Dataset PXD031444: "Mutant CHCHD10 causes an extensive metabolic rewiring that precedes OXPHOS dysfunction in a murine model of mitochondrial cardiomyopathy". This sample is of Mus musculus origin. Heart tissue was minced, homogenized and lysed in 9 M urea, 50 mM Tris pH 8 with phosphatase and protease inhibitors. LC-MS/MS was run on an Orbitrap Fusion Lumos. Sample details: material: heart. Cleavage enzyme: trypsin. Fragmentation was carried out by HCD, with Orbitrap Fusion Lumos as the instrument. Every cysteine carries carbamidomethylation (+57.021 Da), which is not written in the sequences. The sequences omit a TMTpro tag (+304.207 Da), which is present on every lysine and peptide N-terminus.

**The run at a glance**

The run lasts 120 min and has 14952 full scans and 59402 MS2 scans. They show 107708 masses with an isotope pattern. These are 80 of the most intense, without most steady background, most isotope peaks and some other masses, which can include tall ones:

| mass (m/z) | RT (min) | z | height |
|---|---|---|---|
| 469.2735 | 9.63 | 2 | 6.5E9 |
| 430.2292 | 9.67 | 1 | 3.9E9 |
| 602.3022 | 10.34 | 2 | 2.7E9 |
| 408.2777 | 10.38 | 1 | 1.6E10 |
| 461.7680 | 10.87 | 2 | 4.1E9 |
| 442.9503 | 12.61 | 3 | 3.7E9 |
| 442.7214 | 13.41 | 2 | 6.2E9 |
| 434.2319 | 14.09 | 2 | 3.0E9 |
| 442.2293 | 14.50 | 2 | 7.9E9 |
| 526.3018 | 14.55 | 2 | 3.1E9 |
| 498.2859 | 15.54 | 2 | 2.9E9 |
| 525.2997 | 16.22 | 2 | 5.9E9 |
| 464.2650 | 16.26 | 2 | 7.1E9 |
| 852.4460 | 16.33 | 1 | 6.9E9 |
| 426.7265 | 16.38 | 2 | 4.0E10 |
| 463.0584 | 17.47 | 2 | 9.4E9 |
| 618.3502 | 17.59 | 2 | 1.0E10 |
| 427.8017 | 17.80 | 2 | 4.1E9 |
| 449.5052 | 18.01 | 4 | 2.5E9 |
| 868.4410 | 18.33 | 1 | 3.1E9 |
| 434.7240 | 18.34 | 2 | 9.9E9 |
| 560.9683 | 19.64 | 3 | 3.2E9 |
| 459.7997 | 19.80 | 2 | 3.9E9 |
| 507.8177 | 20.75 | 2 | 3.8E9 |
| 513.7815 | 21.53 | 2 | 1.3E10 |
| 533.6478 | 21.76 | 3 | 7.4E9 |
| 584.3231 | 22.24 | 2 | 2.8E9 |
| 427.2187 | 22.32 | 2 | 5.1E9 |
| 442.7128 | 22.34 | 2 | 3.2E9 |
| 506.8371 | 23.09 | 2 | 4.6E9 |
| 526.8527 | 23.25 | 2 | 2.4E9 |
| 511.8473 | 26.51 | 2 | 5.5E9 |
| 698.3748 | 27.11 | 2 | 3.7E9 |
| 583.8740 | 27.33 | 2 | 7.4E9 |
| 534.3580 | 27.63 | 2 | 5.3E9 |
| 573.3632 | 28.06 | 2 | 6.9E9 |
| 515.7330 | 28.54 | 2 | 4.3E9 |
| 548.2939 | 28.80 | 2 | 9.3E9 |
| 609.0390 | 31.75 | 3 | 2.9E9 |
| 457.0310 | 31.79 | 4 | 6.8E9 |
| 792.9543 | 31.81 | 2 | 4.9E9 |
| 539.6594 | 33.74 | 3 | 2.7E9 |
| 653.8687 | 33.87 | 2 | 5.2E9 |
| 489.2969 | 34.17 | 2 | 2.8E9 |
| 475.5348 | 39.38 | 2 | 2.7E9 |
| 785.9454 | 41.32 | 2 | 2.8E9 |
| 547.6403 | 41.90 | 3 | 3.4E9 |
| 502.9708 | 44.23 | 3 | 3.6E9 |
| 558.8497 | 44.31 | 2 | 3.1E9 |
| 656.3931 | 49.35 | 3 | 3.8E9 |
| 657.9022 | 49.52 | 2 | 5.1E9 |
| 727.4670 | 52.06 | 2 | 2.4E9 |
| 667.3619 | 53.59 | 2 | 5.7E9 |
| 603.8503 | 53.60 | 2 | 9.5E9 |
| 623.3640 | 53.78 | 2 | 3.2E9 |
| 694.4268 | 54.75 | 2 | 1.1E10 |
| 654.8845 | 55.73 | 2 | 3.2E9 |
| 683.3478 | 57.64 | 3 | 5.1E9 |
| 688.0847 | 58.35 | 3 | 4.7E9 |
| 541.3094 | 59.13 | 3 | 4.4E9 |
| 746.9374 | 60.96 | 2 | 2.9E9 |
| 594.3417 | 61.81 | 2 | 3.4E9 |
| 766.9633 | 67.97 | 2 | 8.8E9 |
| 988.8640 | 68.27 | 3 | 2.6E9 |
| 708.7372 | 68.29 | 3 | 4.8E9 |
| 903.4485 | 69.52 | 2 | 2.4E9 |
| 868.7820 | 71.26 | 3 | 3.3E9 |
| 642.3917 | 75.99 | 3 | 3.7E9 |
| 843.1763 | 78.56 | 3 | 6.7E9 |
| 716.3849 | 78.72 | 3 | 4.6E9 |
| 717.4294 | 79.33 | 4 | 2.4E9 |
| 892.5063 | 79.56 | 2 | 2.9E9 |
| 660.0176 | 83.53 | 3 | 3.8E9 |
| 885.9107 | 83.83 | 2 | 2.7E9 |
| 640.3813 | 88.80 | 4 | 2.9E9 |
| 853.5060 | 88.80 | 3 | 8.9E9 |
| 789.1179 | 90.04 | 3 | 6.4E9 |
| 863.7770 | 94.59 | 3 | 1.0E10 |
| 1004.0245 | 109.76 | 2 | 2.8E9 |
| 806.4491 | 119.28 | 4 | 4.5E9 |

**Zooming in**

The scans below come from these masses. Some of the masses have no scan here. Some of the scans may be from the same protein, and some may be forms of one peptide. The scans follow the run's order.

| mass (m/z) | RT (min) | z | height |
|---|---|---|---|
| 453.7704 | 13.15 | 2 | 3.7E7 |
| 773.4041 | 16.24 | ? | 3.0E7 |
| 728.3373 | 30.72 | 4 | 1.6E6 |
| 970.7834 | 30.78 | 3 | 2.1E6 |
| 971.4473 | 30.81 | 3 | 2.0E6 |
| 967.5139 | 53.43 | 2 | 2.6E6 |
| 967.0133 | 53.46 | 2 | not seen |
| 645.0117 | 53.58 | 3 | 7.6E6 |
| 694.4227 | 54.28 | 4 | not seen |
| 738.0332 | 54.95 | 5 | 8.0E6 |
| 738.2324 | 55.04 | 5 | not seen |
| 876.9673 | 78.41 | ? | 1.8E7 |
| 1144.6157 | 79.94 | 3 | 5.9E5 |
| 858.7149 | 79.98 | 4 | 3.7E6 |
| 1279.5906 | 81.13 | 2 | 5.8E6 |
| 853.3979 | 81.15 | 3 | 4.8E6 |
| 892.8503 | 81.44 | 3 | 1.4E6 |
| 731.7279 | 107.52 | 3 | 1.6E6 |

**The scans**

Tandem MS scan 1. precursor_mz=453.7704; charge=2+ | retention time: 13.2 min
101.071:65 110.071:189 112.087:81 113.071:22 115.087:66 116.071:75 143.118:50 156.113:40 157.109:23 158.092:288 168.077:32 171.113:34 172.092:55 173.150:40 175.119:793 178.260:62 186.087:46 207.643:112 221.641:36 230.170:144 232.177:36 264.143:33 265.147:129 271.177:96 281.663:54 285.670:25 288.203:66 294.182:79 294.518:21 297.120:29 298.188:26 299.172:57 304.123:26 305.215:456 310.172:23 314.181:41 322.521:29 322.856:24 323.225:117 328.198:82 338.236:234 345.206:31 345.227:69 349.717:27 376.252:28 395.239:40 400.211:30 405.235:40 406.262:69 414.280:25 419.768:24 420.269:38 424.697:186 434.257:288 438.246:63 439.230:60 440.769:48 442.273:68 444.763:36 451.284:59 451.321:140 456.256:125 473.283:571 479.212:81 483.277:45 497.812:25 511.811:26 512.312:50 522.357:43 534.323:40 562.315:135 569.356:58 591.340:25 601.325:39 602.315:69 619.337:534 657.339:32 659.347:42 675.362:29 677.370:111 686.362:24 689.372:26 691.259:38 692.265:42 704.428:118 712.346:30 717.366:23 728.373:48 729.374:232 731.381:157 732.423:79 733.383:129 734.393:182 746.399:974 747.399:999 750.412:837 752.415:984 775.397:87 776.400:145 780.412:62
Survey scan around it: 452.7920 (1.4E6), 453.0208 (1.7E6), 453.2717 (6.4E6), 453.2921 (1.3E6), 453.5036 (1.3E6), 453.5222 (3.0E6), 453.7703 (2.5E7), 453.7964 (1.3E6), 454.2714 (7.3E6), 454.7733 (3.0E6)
Best match: none found

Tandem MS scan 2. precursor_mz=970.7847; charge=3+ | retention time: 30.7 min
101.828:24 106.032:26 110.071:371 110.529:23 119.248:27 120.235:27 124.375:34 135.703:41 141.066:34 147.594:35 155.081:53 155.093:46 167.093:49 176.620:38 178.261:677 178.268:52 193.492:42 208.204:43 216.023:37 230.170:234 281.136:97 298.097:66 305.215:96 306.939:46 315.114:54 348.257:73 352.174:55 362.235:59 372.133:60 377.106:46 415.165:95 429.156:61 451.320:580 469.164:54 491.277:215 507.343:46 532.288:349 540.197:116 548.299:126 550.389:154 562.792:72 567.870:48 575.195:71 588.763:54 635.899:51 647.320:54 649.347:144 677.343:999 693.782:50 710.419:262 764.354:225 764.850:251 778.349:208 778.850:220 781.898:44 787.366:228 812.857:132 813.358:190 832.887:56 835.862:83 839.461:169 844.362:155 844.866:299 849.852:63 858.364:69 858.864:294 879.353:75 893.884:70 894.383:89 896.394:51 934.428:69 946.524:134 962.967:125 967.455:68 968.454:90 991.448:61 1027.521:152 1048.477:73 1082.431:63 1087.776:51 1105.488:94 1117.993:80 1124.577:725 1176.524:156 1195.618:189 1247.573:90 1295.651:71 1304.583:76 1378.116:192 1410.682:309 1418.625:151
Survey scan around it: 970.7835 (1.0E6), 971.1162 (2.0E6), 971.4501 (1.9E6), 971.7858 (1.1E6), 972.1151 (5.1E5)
Best match: GEGEPCGGGAAGGGHCAPGMECVK
Match confidence: 99%
Other contenders: n/a
From: Insulin-like growth factor-binding protein 7 (Igfbp7, Q3UFA6)
Explained peaks: 677.343 -> b4, 1124.577 -> y7, 451.320 -> y1, 110.071 -> immonium H, 710.419 -> y3, 778.850 -> b15^2 iso1, 491.277 -> b2, 778.349 -> b15^2, 1195.618 -> y8, 839.461 -> y4, 1176.524 -> b10, 550.389 -> y2, 1027.521 -> y6, 1418.625 -> b14, 649.347 -> a4, 548.299 -> b3, 305.215 -> tag ion, 415.165 -> int. PGME, 1105.488 -> b9, 1247.573 -> b11, 894.383 -> b17^2 iso1, 1304.583 -> b12, 1048.477 -> b8, 562.792 -> y7^2, 575.195 -> int. PGMEC, 893.884 -> b17^2, 934.428 -> b6, 858.364 -> b16^2, 298.097 -> int. HC, 991.448 -> b7, 429.156 -> int. PCGGG, 372.133 -> int. PCGG, 362.235 -> b1, 315.114 -> int. PCG, 155.081 -> int. PG

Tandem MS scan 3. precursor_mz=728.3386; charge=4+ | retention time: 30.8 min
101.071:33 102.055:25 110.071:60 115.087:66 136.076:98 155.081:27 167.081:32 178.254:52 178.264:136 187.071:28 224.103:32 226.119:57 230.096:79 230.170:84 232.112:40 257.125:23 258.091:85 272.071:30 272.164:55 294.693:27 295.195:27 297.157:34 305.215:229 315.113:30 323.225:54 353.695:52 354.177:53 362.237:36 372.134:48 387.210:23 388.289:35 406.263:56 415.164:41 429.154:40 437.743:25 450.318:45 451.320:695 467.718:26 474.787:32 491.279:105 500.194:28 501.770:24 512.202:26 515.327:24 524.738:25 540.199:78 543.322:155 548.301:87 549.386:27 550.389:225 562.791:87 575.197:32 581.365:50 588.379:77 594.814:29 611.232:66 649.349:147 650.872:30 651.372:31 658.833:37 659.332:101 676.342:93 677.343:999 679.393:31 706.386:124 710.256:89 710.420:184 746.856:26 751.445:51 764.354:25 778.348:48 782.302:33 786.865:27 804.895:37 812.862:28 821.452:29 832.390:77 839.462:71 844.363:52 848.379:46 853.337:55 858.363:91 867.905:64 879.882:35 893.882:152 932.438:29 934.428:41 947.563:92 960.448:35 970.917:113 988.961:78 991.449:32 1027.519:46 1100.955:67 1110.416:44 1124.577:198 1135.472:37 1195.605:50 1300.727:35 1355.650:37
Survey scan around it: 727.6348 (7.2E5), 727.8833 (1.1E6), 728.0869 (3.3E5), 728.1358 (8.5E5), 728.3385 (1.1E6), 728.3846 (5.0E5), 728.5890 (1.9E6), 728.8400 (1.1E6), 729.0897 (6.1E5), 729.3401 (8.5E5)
Same neutral mass as scan 2, at another charge and at about the same time. The peaks in common include scan 2's y1, y2, y3, y4, y6, y7, y7^2 and y8.
Best match: GEGEPCGGGAAGGGHCAPGMECVK
Match confidence: 99%
Other contenders: n/a
From: Insulin-like growth factor-binding protein 7 (Igfbp7, Q3UFA6)
Explained peaks: 677.343 -> b4, 451.320 -> y1, 305.215 -> tag ion, 550.389 -> y2, 1124.577 -> y7, 710.420 -> y3, 893.882 -> b17^2, 649.349 -> a4, 970.917 -> b19^2, 491.279 -> b2, 659.332 -> b4-H2O, 858.363 -> b16^2, 548.301 -> b3, 562.791 -> y7^2, 258.091 -> int. PC, 230.096 -> int. PC-CO, 988.961 -> y18^2, 832.390 -> y13^2, 839.462 -> y4, 1100.955 -> b21^2, 867.905 -> y14^2, 110.071 -> immonium H, 226.119 -> int. APG, 1195.605 -> y8, 778.348 -> b15^2, 372.134 -> int. PCGG, 1027.519 -> y6, 415.164 -> int. PGME, 934.428 -> b6, 429.154 -> int. PCGGG, 1355.650 -> y9, 362.237 -> b1, 960.448 -> y17^2, 575.197 -> int. PGMEC, 991.449 -> b7, 315.113 -> int. PCG, 821.452 -> y4-H2O, 187.071 -> int. EG, 500.194 -> int. PCGGGA, 155.081 -> int. PG, 746.856 -> y10^2, 102.055 -> immonium E, 257.125 -> int. GGAA
Likely also present: THYPAQQGEYQPQQPVYHK [z=4] - 543.322 -> b2, 588.379 -> y2, 706.386 -> b3, 751.445 -> y3, 947.563 -> y5, 1300.727 -> y8

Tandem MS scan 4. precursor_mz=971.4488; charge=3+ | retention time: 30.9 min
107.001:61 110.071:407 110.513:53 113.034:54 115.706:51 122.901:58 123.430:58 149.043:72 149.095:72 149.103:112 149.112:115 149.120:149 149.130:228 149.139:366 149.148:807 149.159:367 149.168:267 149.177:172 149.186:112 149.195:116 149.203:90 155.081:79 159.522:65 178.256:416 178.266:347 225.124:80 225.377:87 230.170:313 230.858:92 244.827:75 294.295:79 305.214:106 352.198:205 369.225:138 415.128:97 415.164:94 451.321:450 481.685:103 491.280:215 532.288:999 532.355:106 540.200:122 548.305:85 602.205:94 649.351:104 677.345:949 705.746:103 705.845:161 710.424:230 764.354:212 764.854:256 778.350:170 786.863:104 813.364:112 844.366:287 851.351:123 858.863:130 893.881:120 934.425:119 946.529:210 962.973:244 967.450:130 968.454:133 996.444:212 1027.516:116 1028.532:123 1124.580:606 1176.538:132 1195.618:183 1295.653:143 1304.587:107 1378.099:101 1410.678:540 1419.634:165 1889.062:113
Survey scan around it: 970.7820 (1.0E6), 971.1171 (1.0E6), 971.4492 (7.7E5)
Best match: GEGEPCGGGAAGGGHCAPGMECVK via the M+2 peak
Match confidence: 99%
Other contenders: n/a
From: Insulin-like growth factor-binding protein 7 (Igfbp7, Q3UFA6)
Explained peaks: 677.345 -> b4, 1124.580 -> y7, 451.321 -> y1, 110.071 -> immonium H, 710.424 -> y3, 491.280 -> b2, 1195.618 -> y8, 778.350 -> b15^2, 1176.538 -> b10, 893.881 -> b17^2, 934.425 -> b6, 1027.516 -> y6, 1304.587 -> b12, 305.214 -> tag ion, 649.351 -> a4, 415.164 -> int. PGME, 548.305 -> b3

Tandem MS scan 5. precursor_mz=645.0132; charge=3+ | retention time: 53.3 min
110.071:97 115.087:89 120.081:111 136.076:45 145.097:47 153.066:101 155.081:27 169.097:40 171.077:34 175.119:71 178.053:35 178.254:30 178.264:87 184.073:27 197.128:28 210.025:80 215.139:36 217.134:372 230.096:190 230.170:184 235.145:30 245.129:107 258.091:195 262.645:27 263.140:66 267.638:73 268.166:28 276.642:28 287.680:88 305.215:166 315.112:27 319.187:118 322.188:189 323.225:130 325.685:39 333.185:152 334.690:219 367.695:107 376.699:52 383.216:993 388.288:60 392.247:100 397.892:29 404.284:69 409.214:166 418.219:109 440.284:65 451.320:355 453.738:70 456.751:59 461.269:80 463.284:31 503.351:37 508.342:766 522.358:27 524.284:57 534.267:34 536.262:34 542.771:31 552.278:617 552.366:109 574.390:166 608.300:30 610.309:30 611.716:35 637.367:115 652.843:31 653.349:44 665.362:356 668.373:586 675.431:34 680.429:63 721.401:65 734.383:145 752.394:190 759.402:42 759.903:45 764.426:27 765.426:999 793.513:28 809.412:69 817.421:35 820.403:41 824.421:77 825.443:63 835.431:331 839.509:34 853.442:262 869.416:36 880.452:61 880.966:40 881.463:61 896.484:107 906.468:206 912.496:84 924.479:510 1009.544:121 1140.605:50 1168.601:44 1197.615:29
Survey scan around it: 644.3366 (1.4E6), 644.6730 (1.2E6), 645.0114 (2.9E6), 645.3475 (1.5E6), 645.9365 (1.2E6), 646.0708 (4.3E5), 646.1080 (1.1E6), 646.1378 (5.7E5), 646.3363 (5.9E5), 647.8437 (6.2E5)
Best match: SCISTAPFPCGK
Match confidence: 99%
Other contenders: n/a
From: Coagulation factor X (F10, O88947)
Explained peaks: 765.426 -> y4, 383.216 -> y4^2, 508.342 -> y2, 552.278 -> b2, 668.373 -> y3, 924.479 -> b6, 217.134 -> int. PF-CO, 665.362 -> b3, 451.320 -> y1, 835.431 -> b5-H2O, 853.442 -> b5, 334.690 -> y3^2, 906.468 -> b6-H2O, 258.091 -> int. PC, 230.096 -> int. PC-CO, 752.394 -> b4, 305.215 -> tag ion, 734.383 -> b4-H2O, 1009.544 -> y6, 637.367 -> a3, 120.081 -> immonium F, 245.129 -> int. PF, 896.484 -> a6, 392.247 -> b1, 912.496 -> y5, 825.443 -> a5, 456.751 -> y5^2, 524.284 -> a2, 1140.605 -> a8, 1168.601 -> b8, 169.097 -> int. AP, 534.267 -> b2-H2O, 315.112 -> int. PCG

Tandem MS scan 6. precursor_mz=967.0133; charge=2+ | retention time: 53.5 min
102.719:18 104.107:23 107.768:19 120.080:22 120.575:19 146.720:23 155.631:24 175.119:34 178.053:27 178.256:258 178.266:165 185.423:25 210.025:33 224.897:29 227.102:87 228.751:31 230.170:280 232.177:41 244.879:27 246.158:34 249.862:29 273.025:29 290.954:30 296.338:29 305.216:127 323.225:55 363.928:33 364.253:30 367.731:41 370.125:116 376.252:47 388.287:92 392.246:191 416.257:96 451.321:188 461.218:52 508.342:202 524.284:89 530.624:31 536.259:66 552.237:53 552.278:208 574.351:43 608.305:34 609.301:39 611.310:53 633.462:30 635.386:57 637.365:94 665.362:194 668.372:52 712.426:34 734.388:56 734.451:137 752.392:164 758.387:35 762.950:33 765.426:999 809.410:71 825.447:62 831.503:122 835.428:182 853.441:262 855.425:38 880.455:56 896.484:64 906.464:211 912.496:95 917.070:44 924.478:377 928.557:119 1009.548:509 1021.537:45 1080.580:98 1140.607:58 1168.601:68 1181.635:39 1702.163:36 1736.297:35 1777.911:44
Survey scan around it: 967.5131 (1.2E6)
The same neutral mass as scan 5, in a different charge state and at about the same time. Recurring here: scan 5's b6, b8, y1, y2, y3, y4, y5 and y6.
Best match: SCISTAPFPCGK
Match confidence: 99%
Other contenders: n/a
From: Coagulation factor X (F10, O88947)
Explained peaks: 765.426 -> y4, 1009.548 -> y6, 924.478 -> b6, 853.441 -> b5, 906.464 -> b6-H2O, 552.278 -> b2, 508.342 -> y2, 665.362 -> b3, 392.246 -> b1, 451.321 -> y1, 835.428 -> b5-H2O, 752.392 -> b4, 305.216 -> tag ion, 1080.580 -> y7, 912.496 -> y5, 637.365 -> a3, 524.284 -> a2, 1168.601 -> b8, 896.484 -> a6, 825.447 -> a5, 1140.607 -> a8, 734.388 -> b4-H2O, 668.372 -> y3, 1021.537 -> b7, 1181.635 -> y8, 364.253 -> a1, 120.080 -> immonium F

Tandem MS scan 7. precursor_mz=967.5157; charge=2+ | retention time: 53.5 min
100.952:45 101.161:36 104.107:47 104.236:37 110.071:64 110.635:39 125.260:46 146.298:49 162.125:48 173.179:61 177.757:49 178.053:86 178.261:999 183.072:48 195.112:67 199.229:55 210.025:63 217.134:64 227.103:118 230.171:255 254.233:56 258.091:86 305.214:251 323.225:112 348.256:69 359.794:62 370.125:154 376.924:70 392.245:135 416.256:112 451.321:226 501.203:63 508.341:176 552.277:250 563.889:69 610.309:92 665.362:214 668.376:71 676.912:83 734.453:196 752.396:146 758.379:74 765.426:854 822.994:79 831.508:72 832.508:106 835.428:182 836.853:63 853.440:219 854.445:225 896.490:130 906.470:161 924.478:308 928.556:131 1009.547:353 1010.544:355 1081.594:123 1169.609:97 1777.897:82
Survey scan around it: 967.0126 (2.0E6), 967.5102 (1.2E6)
Best match: SCISTAPFPCGK via the M+1 peak
Match confidence: 99%
Other contenders: n/a
From: Coagulation factor X (F10, O88947)
Explained peaks: 765.426 -> y4, 1010.544 -> y6 iso1, 1009.547 -> y6, 924.478 -> b6, 305.214 -> tag ion, 552.277 -> b2, 451.321 -> y1, 854.445 -> b5 iso1, 853.440 -> b5, 665.362 -> b3, 835.428 -> b5-H2O, 508.341 -> y2, 906.470 -> b6-H2O, 752.396 -> b4, 392.245 -> b1, 896.490 -> a6, 668.376 -> y3

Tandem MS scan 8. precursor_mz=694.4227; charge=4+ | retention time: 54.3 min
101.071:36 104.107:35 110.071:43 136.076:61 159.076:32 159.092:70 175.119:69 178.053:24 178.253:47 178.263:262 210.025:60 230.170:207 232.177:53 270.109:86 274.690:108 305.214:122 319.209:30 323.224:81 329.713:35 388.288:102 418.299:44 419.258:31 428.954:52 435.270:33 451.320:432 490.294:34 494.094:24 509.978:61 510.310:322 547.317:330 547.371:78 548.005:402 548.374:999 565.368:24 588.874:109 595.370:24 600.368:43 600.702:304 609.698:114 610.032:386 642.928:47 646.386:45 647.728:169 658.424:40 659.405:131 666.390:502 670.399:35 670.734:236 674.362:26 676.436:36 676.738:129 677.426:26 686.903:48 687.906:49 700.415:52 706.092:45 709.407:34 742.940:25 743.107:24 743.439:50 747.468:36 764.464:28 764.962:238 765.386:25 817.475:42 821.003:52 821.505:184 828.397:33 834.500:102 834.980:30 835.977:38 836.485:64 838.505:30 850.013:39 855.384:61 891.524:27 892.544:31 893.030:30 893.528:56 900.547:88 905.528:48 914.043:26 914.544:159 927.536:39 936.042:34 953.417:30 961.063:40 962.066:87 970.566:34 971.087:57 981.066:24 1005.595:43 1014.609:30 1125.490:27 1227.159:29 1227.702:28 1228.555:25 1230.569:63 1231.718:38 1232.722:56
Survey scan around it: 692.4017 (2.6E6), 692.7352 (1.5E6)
Best match: KKDEDLWISAQPK
Match confidence: 99%
Other contenders: n/a
From: RIKEN cDNA 4930523C07 gene (4930523C07Rik, E9Q2T4)
Explained peaks: 548.374 -> y2, 451.320 -> y1, 548.005 -> b6^3, 610.032 -> b7^3, 510.310 -> b5^3, 764.962 -> b5^2, 821.505 -> b6^2, 647.728 -> b8^3, 914.544 -> b7^2, 659.405 -> y3-NH3, 676.738 -> b9^3, 305.214 -> tag ion, 274.690 -> y2^2, 834.500 -> y5, 159.092 -> immonium W, 971.087 -> b8^2, 428.954 -> b3^3, 700.415 -> b10^3, 743.439 -> b11^3 iso1, 642.928 -> b3^2, 1005.595 -> b9-H2O^2, 817.475 -> y5-NH3, 658.424 -> y3-H2O, 101.071 -> immonium Q, 676.436 -> y3, 747.468 -> y4, 159.076 -> int. SA, 1014.609 -> b9^2, 743.107 -> b11^3

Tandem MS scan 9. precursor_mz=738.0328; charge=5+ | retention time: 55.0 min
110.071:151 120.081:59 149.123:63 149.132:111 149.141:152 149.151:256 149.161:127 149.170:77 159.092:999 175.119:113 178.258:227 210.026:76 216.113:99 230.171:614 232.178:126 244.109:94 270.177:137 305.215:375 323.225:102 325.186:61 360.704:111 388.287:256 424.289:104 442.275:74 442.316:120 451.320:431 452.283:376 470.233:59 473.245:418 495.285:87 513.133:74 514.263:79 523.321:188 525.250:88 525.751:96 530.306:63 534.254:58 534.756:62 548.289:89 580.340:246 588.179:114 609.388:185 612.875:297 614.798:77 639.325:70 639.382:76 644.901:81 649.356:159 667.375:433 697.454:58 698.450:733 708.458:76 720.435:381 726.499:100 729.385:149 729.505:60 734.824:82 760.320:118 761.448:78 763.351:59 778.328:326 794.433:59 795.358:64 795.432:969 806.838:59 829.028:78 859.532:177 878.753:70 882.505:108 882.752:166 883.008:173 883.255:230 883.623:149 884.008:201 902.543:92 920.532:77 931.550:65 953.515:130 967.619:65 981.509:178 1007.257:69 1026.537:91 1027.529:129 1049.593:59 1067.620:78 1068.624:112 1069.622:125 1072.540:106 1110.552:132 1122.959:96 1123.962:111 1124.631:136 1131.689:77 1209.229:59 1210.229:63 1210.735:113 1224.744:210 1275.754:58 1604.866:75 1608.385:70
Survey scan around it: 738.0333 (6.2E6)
Best match: FAGSAGWEGTESLKKPEDKK
Match confidence: 99%
Other contenders: n/a
From: Protein Red (Ik, Q9Z1M8)
Explained peaks: 159.092 -> immonium W, 795.432 -> b6, 667.375 -> b4, 451.320 -> y1, 452.283 -> b1, 305.215 -> tag ion, 612.875 -> y5^2, 580.340 -> b3, 1224.744 -> y5, 523.321 -> b2, 981.509 -> b7, 859.532 -> y12^3, 883.623 -> y2, 1110.552 -> b8, 953.515 -> a7, 442.316 -> y2^2, 424.289 -> a1, 902.543 -> y13^3, 829.028 -> y6^2, 639.382 -> a4, 1007.257 -> y16^3, 120.081 -> immonium F, 806.838 -> y10^3

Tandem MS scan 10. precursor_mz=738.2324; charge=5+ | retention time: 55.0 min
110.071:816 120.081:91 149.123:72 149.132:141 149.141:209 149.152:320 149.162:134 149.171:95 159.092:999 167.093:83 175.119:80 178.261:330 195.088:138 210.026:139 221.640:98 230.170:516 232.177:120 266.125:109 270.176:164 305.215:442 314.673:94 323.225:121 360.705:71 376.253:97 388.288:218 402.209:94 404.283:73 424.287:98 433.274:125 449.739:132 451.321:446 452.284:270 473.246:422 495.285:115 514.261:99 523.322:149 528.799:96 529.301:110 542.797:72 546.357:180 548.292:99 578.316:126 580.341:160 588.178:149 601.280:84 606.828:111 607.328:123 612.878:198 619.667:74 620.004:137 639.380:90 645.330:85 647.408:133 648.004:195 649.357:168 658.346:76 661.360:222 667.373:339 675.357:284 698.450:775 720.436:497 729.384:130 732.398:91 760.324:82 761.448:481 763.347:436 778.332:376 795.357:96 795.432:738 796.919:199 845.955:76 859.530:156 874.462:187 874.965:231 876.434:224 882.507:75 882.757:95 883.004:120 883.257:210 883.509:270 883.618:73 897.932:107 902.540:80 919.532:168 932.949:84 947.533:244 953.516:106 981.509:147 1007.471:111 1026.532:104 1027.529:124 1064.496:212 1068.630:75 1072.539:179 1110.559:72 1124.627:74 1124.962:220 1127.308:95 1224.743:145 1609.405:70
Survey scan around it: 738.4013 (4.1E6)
Best match: FAGSAGWEGTESLKKPEDKK via the M+1 peak
Match confidence: 99%
Other contenders: n/a
From: Protein Red (Ik, Q9Z1M8)
Explained peaks: 159.092 -> immonium W, 795.432 -> b6, 451.321 -> y1, 305.215 -> tag ion, 667.373 -> b4, 452.284 -> b1, 612.878 -> y5^2, 649.357 -> b4-H2O, 580.341 -> b3, 859.530 -> y12^3, 523.322 -> b2, 981.509 -> b7, 1224.743 -> y5, 953.516 -> a7, 424.287 -> a1, 120.081 -> immonium F, 639.380 -> a4, 902.540 -> y13^3, 883.618 -> y2, 1110.559 -> b8, 1609.405 -> b19-H2O^2

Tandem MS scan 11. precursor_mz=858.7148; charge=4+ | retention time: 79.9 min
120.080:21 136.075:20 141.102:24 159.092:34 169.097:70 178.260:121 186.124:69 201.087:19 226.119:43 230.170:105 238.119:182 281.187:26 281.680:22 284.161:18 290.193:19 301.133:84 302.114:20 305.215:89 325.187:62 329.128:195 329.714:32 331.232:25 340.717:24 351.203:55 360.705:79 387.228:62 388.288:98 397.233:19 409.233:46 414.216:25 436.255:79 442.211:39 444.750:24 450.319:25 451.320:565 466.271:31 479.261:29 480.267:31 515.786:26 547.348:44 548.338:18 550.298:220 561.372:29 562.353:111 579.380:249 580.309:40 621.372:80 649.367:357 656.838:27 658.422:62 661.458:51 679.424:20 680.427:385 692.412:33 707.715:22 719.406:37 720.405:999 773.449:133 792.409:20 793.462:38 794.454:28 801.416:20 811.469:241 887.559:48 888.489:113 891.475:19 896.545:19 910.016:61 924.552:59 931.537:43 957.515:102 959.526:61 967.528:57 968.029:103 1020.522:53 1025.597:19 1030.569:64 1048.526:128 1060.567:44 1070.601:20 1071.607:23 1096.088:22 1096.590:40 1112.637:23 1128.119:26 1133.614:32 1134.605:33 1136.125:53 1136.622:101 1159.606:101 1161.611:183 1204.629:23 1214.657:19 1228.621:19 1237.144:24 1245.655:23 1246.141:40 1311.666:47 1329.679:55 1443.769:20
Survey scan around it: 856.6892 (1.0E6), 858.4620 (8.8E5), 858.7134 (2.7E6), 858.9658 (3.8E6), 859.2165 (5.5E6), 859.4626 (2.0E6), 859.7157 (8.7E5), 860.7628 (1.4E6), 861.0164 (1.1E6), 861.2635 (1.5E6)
Best match: MNVAPACLPQKDWAESTLMTQK
Match confidence: 99%
Other contenders: n/a
From: Coagulation factor X (F10, O88947)
Explained peaks: 720.405 -> b4, 451.320 -> y1, 680.427 -> y3, 649.367 -> b3, 579.380 -> y2, 811.469 -> y4, 550.298 -> b2, 329.128 -> int. PAC, 1161.611 -> b8, 773.449 -> int. PQKD, 1048.526 -> b7, 888.489 -> b6, 562.353 -> y2-NH3, 968.029 -> b12^2 iso1, 1136.622 -> y14^2 iso1, 305.215 -> tag ion, 621.372 -> a3, 436.255 -> b1, 169.097 -> int. AP, 1030.569 -> int. PQKDWA, 658.422 -> int. PQK, 910.016 -> b11^2, 959.526 -> int. PQKDW, 924.552 -> y5, 967.528 -> b12^2, 1136.125 -> y14^2, 1060.567 -> b13^2, 226.119 -> int. PQ, 1246.141 -> b17-NH3^2, 1096.590 -> b14^2 iso1, 442.211 -> int. PACL, 793.462 -> y4-H2O, 159.092 -> immonium W, 692.412 -> a4, 1133.614 -> a8, 561.372 -> y2-H2O, 141.102 -> int. AP-CO, 340.717 -> y3^2, 1245.655 -> b17-H2O^2, 1112.637 -> y7, 1096.088 -> b14^2, 281.680 -> y2-NH3^2, 302.114 -> int. DW, 290.193 -> y2^2, 201.087 -> int. AE, 397.233 -> y4-H2O^2, 1025.597 -> y6, 548.338 -> int. KD

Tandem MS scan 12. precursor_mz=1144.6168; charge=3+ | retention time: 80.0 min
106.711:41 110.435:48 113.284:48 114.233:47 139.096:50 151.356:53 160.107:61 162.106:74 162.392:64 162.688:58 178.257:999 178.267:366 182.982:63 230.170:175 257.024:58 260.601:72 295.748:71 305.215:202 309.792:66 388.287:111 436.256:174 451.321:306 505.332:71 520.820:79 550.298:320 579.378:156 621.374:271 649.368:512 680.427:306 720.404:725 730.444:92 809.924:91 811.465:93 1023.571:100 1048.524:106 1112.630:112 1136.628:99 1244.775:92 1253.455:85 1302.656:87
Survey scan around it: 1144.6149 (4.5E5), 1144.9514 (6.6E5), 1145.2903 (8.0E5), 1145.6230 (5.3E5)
The same neutral mass as scan 11, at another charge and at about the same time. Recurring here: that scan's b3, b4, b7, y1, y2, y3, y4 and y7.
Best match: MNVAPACLPQKDWAESTLMTQK
Match confidence: 99%
Other contenders: n/a
From: Coagulation factor X (F10, O88947)
Explained peaks: 720.404 -> b4, 649.368 -> b3, 550.298 -> b2, 451.321 -> y1, 680.427 -> y3, 621.374 -> a3, 305.215 -> tag ion, 436.256 -> b1, 579.378 -> y2, 1112.630 -> y7, 1048.524 -> b7, 1023.571 -> y12^2, 811.465 -> y4

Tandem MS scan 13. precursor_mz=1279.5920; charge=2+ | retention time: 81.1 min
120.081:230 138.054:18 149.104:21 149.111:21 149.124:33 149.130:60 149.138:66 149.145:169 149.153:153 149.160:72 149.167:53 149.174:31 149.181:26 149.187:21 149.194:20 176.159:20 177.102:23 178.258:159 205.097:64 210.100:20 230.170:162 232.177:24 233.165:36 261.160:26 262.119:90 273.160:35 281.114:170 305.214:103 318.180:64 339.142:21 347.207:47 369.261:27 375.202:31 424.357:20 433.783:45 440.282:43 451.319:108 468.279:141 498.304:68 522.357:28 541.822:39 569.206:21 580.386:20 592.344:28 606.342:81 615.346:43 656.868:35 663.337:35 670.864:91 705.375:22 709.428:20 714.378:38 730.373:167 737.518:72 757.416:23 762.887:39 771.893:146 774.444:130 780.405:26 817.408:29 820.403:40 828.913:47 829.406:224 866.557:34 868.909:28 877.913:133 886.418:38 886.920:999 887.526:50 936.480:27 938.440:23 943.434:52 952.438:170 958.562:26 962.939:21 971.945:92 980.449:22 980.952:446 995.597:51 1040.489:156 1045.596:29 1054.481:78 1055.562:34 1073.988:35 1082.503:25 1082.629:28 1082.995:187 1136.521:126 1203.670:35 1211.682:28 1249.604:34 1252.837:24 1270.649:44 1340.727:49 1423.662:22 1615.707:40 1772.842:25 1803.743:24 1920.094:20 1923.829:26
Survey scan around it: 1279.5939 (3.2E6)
Best match: KEESEESDDDMGFGLFD
Match confidence: 99%
Other contenders: n/a
From: Large ribosomal subunit protein P2 (Rplp2, P99027)
Explained peaks: 886.920 -> b10^2, 980.952 -> b12^2, 120.081 -> immonium F, 829.406 -> b9^2, 1082.995 -> b14^2, 952.438 -> b11^2, 281.114 -> y2, 771.893 -> b8^2, 877.913 -> b10-H2O^2, 305.214 -> tag ion, 971.945 -> b12-H2O^2, 262.119 -> int. GFG, 1054.481 -> b13^2, 737.518 -> b1, 318.180 -> int. FGL, 205.097 -> int. GF, 943.434 -> b11-H2O^2, 995.597 -> b3, 1340.727 -> b6, 820.403 -> b9-H2O^2, 762.887 -> b8-H2O^2, 233.165 -> int. LF-CO, 1073.988 -> b14-H2O^2, 866.557 -> b2, 375.202 -> int. GFGL, 1211.682 -> b5, 1082.629 -> b4, 261.160 -> int. LF, 1772.842 -> b10, 177.102 -> int. GF-CO

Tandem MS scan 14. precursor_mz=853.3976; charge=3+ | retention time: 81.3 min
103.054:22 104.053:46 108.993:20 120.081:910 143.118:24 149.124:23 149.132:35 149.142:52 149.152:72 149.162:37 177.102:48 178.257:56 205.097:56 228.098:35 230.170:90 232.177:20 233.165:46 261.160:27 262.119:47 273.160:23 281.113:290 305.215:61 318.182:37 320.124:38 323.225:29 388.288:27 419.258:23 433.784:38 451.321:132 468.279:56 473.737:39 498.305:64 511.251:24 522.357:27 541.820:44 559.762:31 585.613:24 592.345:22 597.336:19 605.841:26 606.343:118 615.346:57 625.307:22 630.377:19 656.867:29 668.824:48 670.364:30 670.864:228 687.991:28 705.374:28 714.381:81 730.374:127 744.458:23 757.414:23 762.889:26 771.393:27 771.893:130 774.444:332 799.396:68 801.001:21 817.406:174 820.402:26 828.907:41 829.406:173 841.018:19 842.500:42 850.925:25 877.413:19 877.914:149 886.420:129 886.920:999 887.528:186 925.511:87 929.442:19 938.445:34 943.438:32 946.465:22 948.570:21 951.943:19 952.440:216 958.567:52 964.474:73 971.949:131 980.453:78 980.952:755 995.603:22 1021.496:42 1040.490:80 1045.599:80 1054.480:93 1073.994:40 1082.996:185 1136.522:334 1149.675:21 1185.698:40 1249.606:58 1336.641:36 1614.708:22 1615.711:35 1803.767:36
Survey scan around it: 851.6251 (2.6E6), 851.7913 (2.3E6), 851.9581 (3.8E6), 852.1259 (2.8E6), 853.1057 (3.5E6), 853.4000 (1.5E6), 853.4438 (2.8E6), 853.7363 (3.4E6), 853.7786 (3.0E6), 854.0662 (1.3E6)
Same neutral mass as scan 13, in a different charge state and at about the same time. Recurring here: scan 13's b8^2, b9^2, b10^2, b11^2, b12^2, b13^2, b14^2 and y2.
Best match: KEESEESDDDMGFGLFD
Match confidence: 99%
Other contenders: n/a
From: Large ribosomal subunit protein P2 (Rplp2, P99027)
Explained peaks: 886.920 -> b10^2, 120.081 -> immonium F, 980.952 -> b12^2, 281.113 -> y2, 670.864 -> b6^2, 952.440 -> b11^2, 1082.996 -> b14^2, 829.406 -> b9^2, 877.914 -> b10-H2O^2, 971.949 -> b12-H2O^2, 771.893 -> b8^2, 606.343 -> b5^2, 1054.480 -> b13^2, 714.381 -> b7^2, 498.305 -> b3^2, 305.215 -> tag ion, 205.097 -> int. GF, 177.102 -> int. GF-CO, 262.119 -> int. GFG, 233.165 -> int. LF-CO, 104.053 -> immonium M, 541.820 -> b4^2, 1073.994 -> b14-H2O^2, 433.784 -> b2^2, 318.182 -> int. FGL, 943.438 -> b11-H2O^2, 705.374 -> b7-H2O^2, 261.160 -> int. LF, 820.402 -> b9-H2O^2, 762.889 -> b8-H2O^2, 995.603 -> b3, 597.336 -> b5-H2O^2

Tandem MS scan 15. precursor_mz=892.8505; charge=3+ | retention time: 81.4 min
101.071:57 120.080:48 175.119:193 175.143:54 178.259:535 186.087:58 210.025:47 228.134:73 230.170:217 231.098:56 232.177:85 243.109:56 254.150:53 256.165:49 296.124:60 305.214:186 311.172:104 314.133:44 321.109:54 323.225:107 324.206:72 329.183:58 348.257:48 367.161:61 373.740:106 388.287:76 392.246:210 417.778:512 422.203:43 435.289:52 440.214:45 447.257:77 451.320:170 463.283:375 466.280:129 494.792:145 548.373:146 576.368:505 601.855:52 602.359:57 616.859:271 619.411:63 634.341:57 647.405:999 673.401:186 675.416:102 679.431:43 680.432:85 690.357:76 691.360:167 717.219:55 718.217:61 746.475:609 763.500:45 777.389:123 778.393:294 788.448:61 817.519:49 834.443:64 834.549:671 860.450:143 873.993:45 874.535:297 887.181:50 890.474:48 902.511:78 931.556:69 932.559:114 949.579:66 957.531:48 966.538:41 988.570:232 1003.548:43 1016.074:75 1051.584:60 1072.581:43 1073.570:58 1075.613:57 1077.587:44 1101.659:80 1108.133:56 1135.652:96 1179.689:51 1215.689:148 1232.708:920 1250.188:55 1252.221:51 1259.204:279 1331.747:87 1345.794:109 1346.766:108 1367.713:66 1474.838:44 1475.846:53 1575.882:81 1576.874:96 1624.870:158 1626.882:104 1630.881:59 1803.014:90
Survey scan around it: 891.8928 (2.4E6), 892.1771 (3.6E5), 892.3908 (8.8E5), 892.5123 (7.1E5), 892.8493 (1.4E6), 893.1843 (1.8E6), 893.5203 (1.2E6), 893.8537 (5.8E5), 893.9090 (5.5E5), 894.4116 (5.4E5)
Best match: SAIAVQGGLTELPWDGGLKR
Match confidence: 99%
Other contenders: n/a
From: Glycerol-3-phosphate acyltransferase 3 (Gpat3, Q8C0N2)
Explained peaks: 647.405 -> b4, 1232.708 -> y8, 834.549 -> y5, 746.475 -> b5, 417.778 -> y5^2, 576.368 -> b3, 463.283 -> b2, 874.535 -> b6, 616.859 -> y8^2, 988.570 -> b8, 392.246 -> b1, 175.119 -> y1, 673.401 -> y9^2, 305.214 -> tag ion, 1215.689 -> y8-NH3, 548.373 -> a3, 932.559 -> y6-NH3, 1345.794 -> y9, 1135.652 -> y7, 1576.874 -> y11 iso1, 1803.014 -> y14, 1331.747 -> b11, 1575.882 -> y11, 1101.659 -> b9, 228.134 -> int. VQ, 931.556 -> b7, 949.579 -> y6, 619.411 -> a4, 788.448 -> y11^2, 186.087 -> int. QG, 329.183 -> int. GGLT, 101.071 -> immonium Q, 231.098 -> int. TE, 243.109 -> int. QGG, 1475.846 -> y10 iso1, 435.289 -> a2, 887.181 -> parent-NH3^3, 256.165 -> int. AIA, 817.519 -> y5-NH3, 957.531 -> y15-NH3^2, 1474.838 -> y10

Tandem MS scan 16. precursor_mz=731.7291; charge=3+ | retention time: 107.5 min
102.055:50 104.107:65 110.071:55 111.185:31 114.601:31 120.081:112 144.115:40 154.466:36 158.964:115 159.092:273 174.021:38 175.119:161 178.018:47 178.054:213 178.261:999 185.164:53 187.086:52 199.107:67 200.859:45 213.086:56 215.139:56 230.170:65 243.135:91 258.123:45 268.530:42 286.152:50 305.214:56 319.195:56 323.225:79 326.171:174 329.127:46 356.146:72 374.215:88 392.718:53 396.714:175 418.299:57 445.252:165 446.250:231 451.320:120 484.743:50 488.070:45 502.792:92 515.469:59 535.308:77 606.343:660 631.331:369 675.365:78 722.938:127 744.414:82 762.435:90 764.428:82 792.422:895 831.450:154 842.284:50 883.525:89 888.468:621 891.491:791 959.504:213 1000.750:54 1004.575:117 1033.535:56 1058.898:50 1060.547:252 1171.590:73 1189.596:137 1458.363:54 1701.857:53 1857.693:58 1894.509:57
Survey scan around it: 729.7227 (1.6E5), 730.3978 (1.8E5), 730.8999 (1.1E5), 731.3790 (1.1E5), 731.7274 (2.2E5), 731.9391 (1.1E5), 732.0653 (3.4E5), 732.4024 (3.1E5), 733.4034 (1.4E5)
Best match: TEAWVLETAGSLWAAQR
Match confidence: 99%
Other contenders: n/a
From: Secernin-2 (Scrn2, Q8VCA8)
Explained peaks: 792.422 -> b4, 891.491 -> b5, 606.343 -> b3, 888.468 -> y8, 631.331 -> y5, 159.092 -> immonium W, 1060.547 -> y10, 959.504 -> y9, 445.252 -> y4, 175.119 -> y1, 831.450 -> y7, 1189.596 -> y11, 1004.575 -> b6, 243.135 -> int. LE, 374.215 -> y3, 744.414 -> y6, 764.428 -> a4, 535.308 -> b2, 1171.590 -> y11-H2O, 305.214 -> tag ion, 215.139 -> int. LE-CO, 102.055 -> immonium E, 286.152 -> y2-NH3, 258.123 -> int. AW

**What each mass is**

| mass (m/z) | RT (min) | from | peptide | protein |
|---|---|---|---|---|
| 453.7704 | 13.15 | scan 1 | unassigned | - |
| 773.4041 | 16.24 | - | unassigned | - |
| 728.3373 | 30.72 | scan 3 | GEGEPCGGGAAGGGHCAPGMECVK | Igfbp7 |
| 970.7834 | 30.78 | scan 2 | GEGEPCGGGAAGGGHCAPGMECVK | Igfbp7 |
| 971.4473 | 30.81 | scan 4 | GEGEPCGGGAAGGGHCAPGMECVK via the M+2 peak | Igfbp7 |
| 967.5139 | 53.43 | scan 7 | SCISTAPFPCGK via the M+1 peak | F10 |
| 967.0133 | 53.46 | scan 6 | SCISTAPFPCGK | F10 |
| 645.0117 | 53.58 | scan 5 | SCISTAPFPCGK | F10 |
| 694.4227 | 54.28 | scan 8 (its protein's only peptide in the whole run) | KKDEDLWISAQPK | RIKEN cDNA 4930523C07 gene (E9Q2T4) (rests on one peptide) |
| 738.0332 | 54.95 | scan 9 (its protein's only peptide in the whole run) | FAGSAGWEGTESLKKPEDKK | Ik (rests on one peptide) |
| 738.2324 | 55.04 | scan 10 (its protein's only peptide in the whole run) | FAGSAGWEGTESLKKPEDKK via the M+1 peak | Ik (rests on one peptide) |
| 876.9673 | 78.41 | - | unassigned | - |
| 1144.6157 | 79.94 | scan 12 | MNVAPACLPQKDWAESTLMTQK | F10 |
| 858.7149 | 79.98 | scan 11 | MNVAPACLPQKDWAESTLMTQK | F10 |
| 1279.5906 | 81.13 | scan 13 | KEESEESDDDMGFGLFD | Rplp2 |
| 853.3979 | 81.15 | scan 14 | KEESEESDDDMGFGLFD | Rplp2 |
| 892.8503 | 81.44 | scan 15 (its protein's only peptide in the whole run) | SAIAVQGGLTELPWDGGLKR | Gpat3 (rests on one peptide) |
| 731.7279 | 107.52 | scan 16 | TEAWVLETAGSLWAAQR | Scrn2 |

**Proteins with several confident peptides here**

- Scans 5, 6, 7, 11 and 12: 2 peptides of Coagulation factor X (F10, O88947). These scans cover residues 163-174 and 333-354 of its 481 residues.